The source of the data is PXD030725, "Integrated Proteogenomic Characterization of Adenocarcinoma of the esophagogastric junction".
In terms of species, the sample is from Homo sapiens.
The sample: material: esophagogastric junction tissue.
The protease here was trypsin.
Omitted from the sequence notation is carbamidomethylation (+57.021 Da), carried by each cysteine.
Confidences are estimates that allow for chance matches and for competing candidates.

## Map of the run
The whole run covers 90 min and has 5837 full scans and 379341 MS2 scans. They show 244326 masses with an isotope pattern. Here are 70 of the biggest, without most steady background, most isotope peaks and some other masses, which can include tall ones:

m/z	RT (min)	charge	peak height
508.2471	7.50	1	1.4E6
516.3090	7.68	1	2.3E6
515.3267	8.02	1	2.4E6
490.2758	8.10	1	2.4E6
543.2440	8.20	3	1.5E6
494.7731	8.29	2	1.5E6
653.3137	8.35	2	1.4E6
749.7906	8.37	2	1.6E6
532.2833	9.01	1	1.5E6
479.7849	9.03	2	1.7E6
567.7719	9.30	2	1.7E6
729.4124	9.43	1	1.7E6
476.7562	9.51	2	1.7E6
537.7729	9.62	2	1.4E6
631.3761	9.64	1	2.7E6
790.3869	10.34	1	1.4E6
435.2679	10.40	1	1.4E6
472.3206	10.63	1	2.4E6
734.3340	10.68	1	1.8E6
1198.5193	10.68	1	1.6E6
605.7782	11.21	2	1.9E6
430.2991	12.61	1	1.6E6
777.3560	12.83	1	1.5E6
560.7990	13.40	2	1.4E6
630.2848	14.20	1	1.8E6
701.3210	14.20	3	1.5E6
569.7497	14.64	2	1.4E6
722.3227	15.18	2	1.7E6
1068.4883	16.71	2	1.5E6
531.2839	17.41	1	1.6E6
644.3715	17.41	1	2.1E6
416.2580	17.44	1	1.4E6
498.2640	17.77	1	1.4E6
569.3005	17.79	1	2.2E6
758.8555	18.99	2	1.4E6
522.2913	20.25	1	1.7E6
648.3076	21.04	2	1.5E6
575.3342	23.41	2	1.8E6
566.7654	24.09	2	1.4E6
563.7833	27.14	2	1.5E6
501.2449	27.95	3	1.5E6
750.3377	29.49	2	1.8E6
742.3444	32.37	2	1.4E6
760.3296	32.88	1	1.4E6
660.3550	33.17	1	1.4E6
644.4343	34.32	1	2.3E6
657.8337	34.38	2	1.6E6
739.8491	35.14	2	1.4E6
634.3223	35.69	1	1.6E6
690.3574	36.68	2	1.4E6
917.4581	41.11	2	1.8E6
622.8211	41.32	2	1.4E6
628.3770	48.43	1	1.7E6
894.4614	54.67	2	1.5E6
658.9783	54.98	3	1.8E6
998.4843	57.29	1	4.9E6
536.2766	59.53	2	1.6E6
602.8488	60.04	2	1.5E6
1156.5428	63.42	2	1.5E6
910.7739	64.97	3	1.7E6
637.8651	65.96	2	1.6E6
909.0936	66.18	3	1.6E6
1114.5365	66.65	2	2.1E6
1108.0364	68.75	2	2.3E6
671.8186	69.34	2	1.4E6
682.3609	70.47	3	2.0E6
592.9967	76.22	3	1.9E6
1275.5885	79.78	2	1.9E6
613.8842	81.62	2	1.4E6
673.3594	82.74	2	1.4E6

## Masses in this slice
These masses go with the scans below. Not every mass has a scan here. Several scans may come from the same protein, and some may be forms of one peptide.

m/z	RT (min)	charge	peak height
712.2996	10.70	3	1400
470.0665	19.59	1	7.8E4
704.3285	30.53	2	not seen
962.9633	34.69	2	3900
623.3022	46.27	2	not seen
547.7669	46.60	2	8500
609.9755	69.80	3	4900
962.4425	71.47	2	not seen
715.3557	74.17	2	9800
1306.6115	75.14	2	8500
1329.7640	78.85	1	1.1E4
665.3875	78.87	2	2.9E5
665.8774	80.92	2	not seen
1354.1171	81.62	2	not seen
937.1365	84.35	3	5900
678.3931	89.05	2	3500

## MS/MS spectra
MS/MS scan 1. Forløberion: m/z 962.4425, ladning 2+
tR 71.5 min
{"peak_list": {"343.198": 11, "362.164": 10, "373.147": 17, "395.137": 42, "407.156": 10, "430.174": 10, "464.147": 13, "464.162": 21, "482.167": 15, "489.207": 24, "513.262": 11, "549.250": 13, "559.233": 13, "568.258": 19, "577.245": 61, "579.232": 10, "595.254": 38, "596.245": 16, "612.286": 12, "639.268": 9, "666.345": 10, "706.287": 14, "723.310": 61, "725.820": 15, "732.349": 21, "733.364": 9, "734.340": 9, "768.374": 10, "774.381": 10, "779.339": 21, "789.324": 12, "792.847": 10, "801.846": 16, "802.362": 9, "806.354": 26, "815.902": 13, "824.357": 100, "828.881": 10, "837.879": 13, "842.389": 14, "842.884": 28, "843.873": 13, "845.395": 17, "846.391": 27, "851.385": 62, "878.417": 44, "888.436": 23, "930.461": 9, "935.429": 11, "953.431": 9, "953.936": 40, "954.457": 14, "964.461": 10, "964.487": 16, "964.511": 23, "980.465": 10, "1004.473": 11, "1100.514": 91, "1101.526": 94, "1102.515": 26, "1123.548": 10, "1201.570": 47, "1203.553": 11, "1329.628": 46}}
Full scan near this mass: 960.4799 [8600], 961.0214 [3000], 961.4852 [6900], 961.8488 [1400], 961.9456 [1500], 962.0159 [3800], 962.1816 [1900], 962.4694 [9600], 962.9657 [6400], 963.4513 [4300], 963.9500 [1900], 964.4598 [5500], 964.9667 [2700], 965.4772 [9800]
Interpreted peaks:
- 732.35: y_6
- 888.44: y_8
- 1100.51: y_10
- 1201.57: y_11
- 1329.63: y_12
- 845.40: y_15²⁺
- 395.14: b_3
- 482.17: b_4
- 595.25: b_5
- 723.31: b_6
- 824.36: b_7
- 801.85: b_14²⁺
- 851.39: b_15²⁺
- 464.16: b_4-H2O
- 577.25: b_5-H2O
- 706.29: b_6-NH3
- 806.35: b_7-H2O
- 792.85: b_14-H2O²⁺
- 842.39: b_15-H2O²⁺
- 842.88: b_15-NH3²⁺
- 953.43: precursor-H2O²⁺
- 953.94: precursor-NH3²⁺
- 343.20: int. LQT
- 1101.53: y_10 13C
Best match: SFCSLQTPDGVHCLVGF
Probability correct: 0.99
Protein: Arylamine N-acetyltransferase 1 (NAT1, P18440)

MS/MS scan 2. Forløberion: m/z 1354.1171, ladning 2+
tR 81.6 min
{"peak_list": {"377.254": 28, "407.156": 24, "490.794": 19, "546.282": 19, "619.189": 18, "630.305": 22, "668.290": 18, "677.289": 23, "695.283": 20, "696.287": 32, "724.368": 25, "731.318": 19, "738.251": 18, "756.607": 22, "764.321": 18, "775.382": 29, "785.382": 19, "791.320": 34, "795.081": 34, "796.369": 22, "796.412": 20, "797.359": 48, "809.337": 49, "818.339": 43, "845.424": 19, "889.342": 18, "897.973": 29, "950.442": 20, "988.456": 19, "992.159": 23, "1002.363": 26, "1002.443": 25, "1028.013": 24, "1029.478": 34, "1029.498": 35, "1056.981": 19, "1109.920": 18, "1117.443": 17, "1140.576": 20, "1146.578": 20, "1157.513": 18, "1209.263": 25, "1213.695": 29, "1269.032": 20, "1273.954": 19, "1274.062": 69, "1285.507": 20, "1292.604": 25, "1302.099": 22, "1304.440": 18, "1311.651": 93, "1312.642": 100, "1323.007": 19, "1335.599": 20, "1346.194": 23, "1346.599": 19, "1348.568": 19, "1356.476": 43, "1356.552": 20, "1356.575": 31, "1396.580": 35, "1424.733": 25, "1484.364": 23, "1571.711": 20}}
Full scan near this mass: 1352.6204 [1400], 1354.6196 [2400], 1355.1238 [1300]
Interpreted peaks:
- 796.41: y_6
- 1311.65: y_11
- 1424.73: y_12
- 695.28: b_6
- 809.34: b_7
- 1396.58: b_12
- 677.29: b_6-H2O
- 791.32: b_7-H2O
- 889.34: b_8-NH3
Best match: TFESTENPDDFLPSVMTCVNYLK
Probability correct: 0.60
Other contenders: other, probability 0.40
Protein: E3 ubiquitin-protein ligase TRIP12 (TRIP12, Q14669), if the peptide is right

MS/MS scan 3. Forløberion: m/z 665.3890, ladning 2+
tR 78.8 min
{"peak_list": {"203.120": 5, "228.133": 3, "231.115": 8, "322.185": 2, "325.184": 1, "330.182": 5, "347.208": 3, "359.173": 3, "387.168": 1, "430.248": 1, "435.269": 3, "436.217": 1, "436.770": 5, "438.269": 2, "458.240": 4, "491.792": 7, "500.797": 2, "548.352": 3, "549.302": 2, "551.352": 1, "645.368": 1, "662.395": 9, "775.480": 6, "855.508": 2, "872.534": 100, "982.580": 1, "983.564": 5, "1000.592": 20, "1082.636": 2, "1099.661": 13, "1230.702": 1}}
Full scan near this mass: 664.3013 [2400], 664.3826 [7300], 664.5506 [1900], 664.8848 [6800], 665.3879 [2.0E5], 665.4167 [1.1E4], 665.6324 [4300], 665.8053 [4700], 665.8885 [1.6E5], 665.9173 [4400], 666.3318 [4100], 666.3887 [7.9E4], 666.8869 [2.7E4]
Interpreted peaks:
- 322.19: y_2
- 435.27: y_3
- 548.35: y_4
- 662.40: y_5
- 775.48: y_6
- 872.53: y_7
- 436.77: y_7²⁺
- 1000.59: y_8
- 500.80: y_8²⁺
- 1099.66: y_9
- 1230.70: y_10
- 231.12: b_2
- 330.18: b_3
- 458.24: b_4
- 645.37: y_5-NH3
- 855.51: y_7-NH3
- 983.56: y_8-NH3
- 1082.64: y_9-NH3
- 203.12: a_2
- 430.25: a_4
- 228.13: int. VQ
- 325.18: int. VQP
- 359.17: int. MVQ
- 438.27: int. VQPI
- 551.35: int. PINLI
Best match: VMVQPINLIFR
Probability correct: 0.99
Protein: Small nuclear ribonucleoprotein E (SNRPE, P62304)

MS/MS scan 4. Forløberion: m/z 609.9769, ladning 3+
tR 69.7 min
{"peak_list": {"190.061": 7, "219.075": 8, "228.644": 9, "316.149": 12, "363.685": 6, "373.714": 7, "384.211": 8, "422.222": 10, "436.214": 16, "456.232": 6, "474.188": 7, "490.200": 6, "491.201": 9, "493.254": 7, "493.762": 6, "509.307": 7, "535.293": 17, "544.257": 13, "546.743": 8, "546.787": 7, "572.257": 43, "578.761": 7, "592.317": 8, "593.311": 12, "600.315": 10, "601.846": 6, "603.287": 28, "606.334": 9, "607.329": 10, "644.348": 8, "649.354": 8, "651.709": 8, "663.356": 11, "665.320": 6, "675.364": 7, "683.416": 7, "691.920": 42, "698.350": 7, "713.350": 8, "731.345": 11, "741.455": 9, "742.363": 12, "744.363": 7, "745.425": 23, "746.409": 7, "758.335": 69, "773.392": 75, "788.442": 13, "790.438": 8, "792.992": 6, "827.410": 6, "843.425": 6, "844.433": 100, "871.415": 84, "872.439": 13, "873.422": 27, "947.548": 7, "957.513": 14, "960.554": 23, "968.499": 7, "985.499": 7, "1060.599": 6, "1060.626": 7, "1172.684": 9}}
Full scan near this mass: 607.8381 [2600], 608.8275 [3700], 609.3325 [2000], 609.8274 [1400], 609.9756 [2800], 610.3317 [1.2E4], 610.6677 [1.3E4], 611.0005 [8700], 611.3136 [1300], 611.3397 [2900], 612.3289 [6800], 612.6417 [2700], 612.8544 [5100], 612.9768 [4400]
Interpreted peaks: none made
Best match: no reliable match

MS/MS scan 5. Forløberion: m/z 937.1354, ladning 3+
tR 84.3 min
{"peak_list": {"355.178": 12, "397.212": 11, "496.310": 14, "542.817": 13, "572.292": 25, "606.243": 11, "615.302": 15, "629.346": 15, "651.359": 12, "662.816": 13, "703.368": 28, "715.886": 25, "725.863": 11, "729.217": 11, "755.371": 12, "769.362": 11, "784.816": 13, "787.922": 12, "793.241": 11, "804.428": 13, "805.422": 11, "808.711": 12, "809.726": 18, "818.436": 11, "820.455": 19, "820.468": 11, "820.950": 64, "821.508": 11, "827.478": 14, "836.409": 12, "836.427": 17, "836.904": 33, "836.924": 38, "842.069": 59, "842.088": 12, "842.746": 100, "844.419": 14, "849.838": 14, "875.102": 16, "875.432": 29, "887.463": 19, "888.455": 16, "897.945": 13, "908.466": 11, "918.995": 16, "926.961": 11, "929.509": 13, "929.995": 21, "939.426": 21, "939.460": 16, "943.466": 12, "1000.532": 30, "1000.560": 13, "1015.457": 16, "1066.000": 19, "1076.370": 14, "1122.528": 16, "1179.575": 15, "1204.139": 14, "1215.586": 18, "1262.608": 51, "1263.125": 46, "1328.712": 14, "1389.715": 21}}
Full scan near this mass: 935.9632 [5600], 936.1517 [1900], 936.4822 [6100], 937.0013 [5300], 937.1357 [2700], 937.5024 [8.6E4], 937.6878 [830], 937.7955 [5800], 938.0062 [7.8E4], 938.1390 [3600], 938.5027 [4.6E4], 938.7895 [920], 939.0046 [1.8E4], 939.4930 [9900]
Interpreted peaks:
- 1262.61: y_21²⁺
- 875.10: y_22³⁺
- 875.43: y_22³⁺ 13C
Best match: SVVPALITLLQMEHNFDIMNHACR
Probability correct: 0.55
Other contenders: other, probability 0.45
Protein: E3 ubiquitin-protein ligase TRIP12 (TRIP12, Q14669), if the peptide is right

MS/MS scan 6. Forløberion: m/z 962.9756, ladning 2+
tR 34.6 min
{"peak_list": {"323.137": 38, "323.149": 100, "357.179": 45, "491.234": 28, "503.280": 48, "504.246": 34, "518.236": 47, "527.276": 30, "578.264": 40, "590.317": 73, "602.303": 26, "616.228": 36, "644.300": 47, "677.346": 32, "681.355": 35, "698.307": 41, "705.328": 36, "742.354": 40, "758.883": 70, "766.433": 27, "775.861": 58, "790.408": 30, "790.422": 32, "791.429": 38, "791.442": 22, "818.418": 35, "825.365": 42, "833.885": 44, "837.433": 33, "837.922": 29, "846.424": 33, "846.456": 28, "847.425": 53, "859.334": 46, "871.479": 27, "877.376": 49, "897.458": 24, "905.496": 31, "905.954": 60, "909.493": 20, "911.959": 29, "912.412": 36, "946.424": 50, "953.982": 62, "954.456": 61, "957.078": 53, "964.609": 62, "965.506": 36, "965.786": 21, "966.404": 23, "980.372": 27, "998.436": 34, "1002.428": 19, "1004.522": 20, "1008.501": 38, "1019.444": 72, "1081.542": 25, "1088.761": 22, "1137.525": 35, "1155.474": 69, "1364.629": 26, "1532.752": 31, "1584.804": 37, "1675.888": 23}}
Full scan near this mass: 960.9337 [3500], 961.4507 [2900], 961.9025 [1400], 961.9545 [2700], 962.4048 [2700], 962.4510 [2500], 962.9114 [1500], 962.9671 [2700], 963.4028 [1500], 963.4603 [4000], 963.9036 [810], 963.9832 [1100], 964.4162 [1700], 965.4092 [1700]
Interpreted peaks:
- 503.28: y_4
- 590.32: y_5
- 677.35: y_6
- 790.42: y_7
- 1008.50: y_9
- 837.43: y_16²⁺
- 905.95: y_17²⁺
- 323.15: b_3
- 846.42: b_8
- 775.86: b_15²⁺
- 1584.80: y_15-H2O
- 897.46: y_17-NH3²⁺
- 491.23: b_5-H2O
- 578.26: b_6-H2O
- 1532.75: b_15-H2O
- 953.98: precursor-H2O²⁺
- 954.46: precursor-NH3²⁺
- 357.18: int. QDL
Best match: NHAVSSHIASMLSSQDLK
Probability correct: 0.98
Protein: E3 ubiquitin-protein ligase TRIP12 (TRIP12, Q14669)

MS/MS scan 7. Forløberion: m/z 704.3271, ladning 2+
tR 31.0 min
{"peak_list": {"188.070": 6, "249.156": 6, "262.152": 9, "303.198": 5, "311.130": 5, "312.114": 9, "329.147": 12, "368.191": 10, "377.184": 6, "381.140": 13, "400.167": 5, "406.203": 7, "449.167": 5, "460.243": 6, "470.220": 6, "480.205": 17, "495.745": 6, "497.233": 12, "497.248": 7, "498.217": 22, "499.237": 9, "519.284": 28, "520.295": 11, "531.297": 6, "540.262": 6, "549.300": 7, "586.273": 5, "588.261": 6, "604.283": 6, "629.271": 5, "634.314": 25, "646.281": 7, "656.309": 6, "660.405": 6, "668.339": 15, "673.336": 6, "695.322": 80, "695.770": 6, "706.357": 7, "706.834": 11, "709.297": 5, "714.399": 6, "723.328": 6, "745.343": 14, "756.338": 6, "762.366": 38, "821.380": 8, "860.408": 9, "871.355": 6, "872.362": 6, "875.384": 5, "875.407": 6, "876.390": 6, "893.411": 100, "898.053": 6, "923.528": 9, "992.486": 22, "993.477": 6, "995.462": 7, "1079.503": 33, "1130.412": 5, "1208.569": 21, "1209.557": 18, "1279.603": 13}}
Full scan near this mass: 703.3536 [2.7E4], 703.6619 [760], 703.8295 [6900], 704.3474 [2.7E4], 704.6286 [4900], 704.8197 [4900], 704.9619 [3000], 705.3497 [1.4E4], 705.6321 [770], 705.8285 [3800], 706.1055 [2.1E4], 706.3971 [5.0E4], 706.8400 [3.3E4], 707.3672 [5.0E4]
Interpreted peaks:
- 262.15: y_2
- 406.20: y_4
- 519.28: y_5
- 634.31: y_6
- 762.37: y_7
- 893.41: y_8
- 992.49: y_9
- 1079.50: y_10
- 540.26: y_10²⁺
- 1208.57: y_11
- 1279.60: y_12
- 329.15: b_3
- 646.28: b_6
- 745.34: y_7-NH3
- 875.41: y_8-H2O
- 876.39: y_8-NH3
- 311.13: b_3-H2O
- 312.11: b_3-NH3
- 497.23: b_5-H2O
- 498.22: b_5-NH3
- 629.27: b_6-NH3
- 756.34: b_7-H2O
- 871.36: b_8-H2O
- 872.36: b_8-NH3
- 695.32: precursor-H2O²⁺
Best match: QAESVMQDLGSSR
Probability correct: 0.99
Protein: E3 ubiquitin-protein ligase TRIP12 (TRIP12, Q14669)

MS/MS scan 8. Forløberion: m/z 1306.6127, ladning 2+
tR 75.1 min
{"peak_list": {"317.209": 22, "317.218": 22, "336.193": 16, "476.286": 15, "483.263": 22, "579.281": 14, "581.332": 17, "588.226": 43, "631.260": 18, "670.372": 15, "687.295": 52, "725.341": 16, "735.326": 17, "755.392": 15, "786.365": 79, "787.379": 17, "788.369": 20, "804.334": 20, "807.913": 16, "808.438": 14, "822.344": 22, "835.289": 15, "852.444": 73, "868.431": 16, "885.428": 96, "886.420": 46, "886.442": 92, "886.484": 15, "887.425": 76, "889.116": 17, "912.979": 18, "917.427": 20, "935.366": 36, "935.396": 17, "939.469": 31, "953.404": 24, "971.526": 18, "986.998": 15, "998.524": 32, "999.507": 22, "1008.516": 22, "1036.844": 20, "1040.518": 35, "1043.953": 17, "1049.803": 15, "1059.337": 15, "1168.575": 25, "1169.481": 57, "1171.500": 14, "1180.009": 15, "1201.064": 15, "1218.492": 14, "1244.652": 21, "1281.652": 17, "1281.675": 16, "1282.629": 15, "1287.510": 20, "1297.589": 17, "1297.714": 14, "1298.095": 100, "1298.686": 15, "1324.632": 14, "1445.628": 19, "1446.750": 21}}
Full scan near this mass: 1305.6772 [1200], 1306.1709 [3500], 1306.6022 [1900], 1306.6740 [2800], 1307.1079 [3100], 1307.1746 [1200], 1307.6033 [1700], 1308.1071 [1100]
Interpreted peaks:
- 581.33: y_5
- 755.39: y_7
- 852.44: y_8
- 939.47: y_9
- 1040.52: y_10
- 1168.58: y_11
- 1281.68: y_12
- 735.33: b_6
- 822.34: b_7
- 953.40: b_8
- 887.43: y_16-NH3²⁺
- 804.33: b_7-H2O
- 935.40: b_8-H2O
- 1297.59: precursor-H2O²⁺
- 1298.10: precursor-NH3²⁺
Best match: TIEDFESMNTYLQTSPSSVFTSK
Probability correct: 0.90
Protein: Arylamine N-acetyltransferase 1 (NAT1, P18440)

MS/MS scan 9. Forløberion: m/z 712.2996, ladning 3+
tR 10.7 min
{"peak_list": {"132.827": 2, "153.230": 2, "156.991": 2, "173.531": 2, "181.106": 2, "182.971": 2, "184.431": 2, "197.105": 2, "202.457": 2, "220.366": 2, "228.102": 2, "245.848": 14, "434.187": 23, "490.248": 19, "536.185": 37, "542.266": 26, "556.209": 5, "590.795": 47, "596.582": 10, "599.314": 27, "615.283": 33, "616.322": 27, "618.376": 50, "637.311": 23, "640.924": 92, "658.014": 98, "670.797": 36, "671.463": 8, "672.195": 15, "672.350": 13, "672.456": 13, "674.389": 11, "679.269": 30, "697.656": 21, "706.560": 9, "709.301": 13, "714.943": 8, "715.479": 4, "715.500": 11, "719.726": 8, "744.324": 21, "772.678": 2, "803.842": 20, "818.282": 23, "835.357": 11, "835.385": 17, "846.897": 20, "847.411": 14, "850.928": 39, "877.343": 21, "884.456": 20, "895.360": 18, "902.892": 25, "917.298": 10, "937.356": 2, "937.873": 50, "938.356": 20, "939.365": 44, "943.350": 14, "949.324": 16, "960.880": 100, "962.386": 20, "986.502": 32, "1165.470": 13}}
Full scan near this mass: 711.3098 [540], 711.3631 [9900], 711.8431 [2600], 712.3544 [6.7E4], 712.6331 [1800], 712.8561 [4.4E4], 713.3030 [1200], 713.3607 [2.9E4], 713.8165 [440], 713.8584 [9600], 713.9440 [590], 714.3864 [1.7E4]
Interpreted peaks:
- 615.28: y_5
- 835.36: y_7
- 670.80: y_11²⁺
- 895.36: y_14²⁺
- 960.88: y_15²⁺
- 679.27: b_11²⁺
- 937.36: b_15²⁺
Best match: TLMECCRPDHGYTHDSR
Probability correct: 0.90
Protein: E3 ubiquitin-protein ligase TRIP12 (TRIP12, Q14669)

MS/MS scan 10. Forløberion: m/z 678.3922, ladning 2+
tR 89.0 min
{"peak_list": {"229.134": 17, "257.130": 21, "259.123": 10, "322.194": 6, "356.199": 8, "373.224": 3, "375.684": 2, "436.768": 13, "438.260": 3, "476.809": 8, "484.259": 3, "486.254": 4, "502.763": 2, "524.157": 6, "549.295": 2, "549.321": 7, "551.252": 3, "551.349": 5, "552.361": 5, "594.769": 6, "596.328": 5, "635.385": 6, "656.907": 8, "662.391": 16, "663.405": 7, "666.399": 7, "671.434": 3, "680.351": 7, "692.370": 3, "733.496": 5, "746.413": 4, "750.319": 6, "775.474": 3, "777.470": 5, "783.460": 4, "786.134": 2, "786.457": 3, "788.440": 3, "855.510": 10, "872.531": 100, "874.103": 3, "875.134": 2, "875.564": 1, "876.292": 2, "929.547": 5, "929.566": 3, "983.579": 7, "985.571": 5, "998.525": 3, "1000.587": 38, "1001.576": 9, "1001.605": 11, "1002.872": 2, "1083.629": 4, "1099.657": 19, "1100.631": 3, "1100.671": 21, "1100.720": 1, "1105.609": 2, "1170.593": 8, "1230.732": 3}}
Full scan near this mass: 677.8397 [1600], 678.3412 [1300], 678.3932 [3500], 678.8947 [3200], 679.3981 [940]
Against scan 3, the neutral mass is about 26.01 Da heavier. Shared peaks include scan 3's y_5, y_6, y_7, y_7²⁺, y_8 and y_9. Shifted by that mass: scan 3's b_4 to 484.26.
Interpreted peaks:
- 662.39: y_5
- 775.47: y_6
- 872.53: y_7
- 436.77: y_7²⁺
- 1000.59: y_8
- 1099.66: y_9
- 257.13: b_2
- 356.20: b_3
- 484.26: b_4
- 855.51: y_7-NH3
- 229.13: a_2
- 551.35: int. PINLI
Best match: [Delta:H(2)C(2)]-VMVQPINLIFR
Probability correct: 0.80
Other contenders: other, probability 0.20
Protein: Small nuclear ribonucleoprotein E (SNRPE, P62304), if the peptide is right

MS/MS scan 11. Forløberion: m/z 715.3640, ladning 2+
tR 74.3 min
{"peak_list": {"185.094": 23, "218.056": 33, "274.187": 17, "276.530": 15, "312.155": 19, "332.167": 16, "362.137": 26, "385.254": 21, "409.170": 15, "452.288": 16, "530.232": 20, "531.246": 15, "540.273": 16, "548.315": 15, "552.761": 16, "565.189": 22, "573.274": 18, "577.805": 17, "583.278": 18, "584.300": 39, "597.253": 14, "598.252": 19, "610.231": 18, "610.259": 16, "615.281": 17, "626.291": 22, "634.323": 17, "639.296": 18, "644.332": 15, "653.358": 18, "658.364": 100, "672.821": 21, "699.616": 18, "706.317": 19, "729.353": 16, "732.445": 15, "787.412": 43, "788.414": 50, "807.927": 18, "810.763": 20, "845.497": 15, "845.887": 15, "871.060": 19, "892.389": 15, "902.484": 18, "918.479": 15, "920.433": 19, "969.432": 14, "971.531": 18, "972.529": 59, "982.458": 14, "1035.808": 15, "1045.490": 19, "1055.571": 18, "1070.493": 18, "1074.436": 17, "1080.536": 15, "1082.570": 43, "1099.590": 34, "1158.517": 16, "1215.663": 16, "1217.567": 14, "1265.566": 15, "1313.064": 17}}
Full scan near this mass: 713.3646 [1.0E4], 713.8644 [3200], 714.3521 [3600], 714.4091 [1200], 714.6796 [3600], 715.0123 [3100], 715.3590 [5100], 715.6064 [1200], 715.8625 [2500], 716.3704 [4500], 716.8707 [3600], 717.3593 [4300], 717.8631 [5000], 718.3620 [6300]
Interpreted peaks:
- 385.25: y_3
- 658.36: y_5
- 787.41: y_6
- 971.53: y_8
- 1099.59: y_9
- 218.06: b_2
- 530.23: b_5
- 1045.49: b_9
- 1082.57: y_9-NH3
- 626.29: b_6-NH3
Best match: GCIQALESWLPR
Probability correct: 0.99
Protein: Tetraspanin-14 (TSPAN14, Q8NG11)

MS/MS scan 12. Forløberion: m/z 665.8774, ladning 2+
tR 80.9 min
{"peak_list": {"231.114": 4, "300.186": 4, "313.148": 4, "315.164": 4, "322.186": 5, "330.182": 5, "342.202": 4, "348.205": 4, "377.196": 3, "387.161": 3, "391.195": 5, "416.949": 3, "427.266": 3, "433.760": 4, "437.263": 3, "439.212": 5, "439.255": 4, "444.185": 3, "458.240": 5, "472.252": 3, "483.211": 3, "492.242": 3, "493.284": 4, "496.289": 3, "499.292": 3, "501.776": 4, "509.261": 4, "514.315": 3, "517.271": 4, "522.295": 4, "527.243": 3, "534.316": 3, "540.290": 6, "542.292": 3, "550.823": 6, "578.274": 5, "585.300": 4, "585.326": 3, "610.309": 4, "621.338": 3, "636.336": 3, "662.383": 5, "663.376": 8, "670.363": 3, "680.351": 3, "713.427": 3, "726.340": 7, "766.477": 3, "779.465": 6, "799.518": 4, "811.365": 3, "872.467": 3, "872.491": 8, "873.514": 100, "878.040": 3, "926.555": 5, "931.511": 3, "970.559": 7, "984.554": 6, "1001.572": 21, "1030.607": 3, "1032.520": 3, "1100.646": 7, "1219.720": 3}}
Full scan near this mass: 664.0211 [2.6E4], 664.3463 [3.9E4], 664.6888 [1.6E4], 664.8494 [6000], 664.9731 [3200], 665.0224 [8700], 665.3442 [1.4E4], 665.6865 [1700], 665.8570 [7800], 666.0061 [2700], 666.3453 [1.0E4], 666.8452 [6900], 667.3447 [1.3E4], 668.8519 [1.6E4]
Compared with scan 3, this peptide measures about 0.98 Da heavier. The peaks in common include scan 3's b_2, b_3, b_4 and y_2. Shifted by that mass, divided by the ion's charge: that scan's y_5 to 663.38, y_7 to 873.51, y_7²⁺ to 437.26, y_8 to 1001.57, y_9 to 1100.65.
Interpreted peaks:
- 322.19: y_2
- 663.38: y_5
- 873.51: y_7
- 437.26: y_7²⁺
- 1001.57: y_8
- 1100.65: y_9
- 550.82: y_9²⁺
- 231.11: b_2
- 330.18: b_3
- 458.24: b_4
- 984.55: y_8-NH3
- 342.20: int. IN[Deamidated]L
- 439.26: int. PIN[Deamidated]L
Best match: VMVQPIN[Deamidated]LIFR
Probability correct: 0.90
Protein: Small nuclear ribonucleoprotein E (SNRPE, P62304)

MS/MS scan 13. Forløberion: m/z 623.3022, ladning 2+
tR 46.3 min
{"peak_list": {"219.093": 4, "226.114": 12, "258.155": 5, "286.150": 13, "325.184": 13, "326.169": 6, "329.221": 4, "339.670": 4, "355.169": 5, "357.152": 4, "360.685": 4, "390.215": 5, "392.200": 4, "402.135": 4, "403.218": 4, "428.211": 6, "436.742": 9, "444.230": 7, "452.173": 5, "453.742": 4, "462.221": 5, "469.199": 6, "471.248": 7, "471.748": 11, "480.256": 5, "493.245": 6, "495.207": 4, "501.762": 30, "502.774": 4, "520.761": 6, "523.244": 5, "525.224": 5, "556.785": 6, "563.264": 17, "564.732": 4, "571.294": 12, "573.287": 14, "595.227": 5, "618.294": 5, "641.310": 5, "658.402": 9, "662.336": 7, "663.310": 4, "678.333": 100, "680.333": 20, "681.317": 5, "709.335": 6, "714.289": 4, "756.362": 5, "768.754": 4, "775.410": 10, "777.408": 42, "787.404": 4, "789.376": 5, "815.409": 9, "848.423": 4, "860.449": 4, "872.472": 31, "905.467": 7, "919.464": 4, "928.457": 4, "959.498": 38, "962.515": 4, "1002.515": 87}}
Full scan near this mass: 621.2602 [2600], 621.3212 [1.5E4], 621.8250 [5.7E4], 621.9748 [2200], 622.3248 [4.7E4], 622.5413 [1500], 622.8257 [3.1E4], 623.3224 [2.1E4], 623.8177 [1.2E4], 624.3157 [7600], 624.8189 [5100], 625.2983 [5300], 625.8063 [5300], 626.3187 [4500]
Interpreted peaks:
- 678.33: y_5
- 339.67: y_5²⁺
- 777.41: y_6
- 905.47: y_7
- 1002.52: y_8
- 501.76: y_8²⁺
- 469.20: b_4
- 493.25: y_8-NH3²⁺
- 452.17: b_4-NH3
- 325.18: int. PQV
Best match: DQPQVPCVFR
Probability correct: 0.90
Protein: Arylamine N-acetyltransferase 1 (NAT1, P18440)
Probably mixed in: VWSPLVTEEGK (2+, m/z 622.83): y_4 462.22, y_5 563.26, y_6 662.34, y_8 872.47, y_9 959.50

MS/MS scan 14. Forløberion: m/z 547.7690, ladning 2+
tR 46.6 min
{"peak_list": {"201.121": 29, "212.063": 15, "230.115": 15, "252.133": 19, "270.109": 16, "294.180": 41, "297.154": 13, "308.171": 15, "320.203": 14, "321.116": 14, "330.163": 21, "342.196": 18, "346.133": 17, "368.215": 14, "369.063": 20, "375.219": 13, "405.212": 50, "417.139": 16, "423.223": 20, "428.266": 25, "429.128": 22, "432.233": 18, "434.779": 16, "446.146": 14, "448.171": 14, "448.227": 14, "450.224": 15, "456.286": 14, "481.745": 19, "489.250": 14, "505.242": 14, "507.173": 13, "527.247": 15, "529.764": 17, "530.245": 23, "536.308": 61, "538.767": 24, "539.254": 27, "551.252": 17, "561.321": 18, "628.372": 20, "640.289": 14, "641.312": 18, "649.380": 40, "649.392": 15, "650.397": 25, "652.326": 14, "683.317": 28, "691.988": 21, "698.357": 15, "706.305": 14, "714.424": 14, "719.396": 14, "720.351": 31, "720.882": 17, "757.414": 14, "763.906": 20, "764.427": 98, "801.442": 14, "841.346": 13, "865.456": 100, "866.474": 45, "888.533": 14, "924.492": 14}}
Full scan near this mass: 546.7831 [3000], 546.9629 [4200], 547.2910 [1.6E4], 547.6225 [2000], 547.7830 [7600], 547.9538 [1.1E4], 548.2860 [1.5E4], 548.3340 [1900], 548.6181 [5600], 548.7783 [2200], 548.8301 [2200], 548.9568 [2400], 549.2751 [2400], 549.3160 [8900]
Interpreted peaks:
- 294.18: y_2
- 423.22: y_3
- 536.31: y_4
- 649.39: y_5
- 764.43: y_6
- 865.46: y_7
- 446.15: b_4
- 405.21: y_3-H2O
- 481.75: y_8-NH3²⁺
- 212.06: b_2-H2O
- 429.13: b_4-NH3
- 538.77: precursor-H2O²⁺
- 539.25: precursor-NH3²⁺
- 330.16: int. TDL
Best match: DNTDLIEFK
Probability correct: 0.99
Protein: Arylamine N-acetyltransferase 1 (NAT1, P18440)

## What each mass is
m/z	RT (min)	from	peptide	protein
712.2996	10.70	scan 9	TLMECCRPDHGYTHDSR	TRIP12
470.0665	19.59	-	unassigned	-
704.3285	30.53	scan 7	QAESVMQDLGSSR	TRIP12
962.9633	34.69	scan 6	NHAVSSHIASMLSSQDLK	TRIP12
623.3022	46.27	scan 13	DQPQVPCVFR	NAT1
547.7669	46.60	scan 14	DNTDLIEFK	NAT1
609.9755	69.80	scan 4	unassigned	-
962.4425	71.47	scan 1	SFCSLQTPDGVHCLVGF	NAT1
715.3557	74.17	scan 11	GCIQALESWLPR	TSPAN14
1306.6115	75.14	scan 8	TIEDFESMNTYLQTSPSSVFTSK	NAT1
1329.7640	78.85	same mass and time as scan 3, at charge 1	VMVQPINLIFR	SNRPE
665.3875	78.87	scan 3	VMVQPINLIFR	SNRPE
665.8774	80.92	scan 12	VMVQPIN[Deamidated]LIFR	SNRPE
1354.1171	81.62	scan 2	TFESTENPDDFLPSVMTCVNYLK (uncertain)	TRIP12, if the peptide is right
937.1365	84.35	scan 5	SVVPALITLLQMEHNFDIMNHACR (uncertain)	TRIP12, if the peptide is right
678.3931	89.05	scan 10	[Delta:H(2)C(2)]-VMVQPINLIFR (uncertain)	SNRPE, if the peptide is right

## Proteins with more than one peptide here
- Scans 1, 8, 13 and 14: 4 peptides of Arylamine N-acetyltransferase 1 (NAT1, P18440). These scans cover residues 142-151, 198-237 and 248-256 of its 290 residues.
- Scans 6, 7 and 9: 3 peptides of E3 ubiquitin-protein ligase TRIP12 (TRIP12, Q14669). These scans cover residues 880-897, 1601-1613 and 1878-1894 of its 1992 residues. Scans 2 and 5 may belong here too.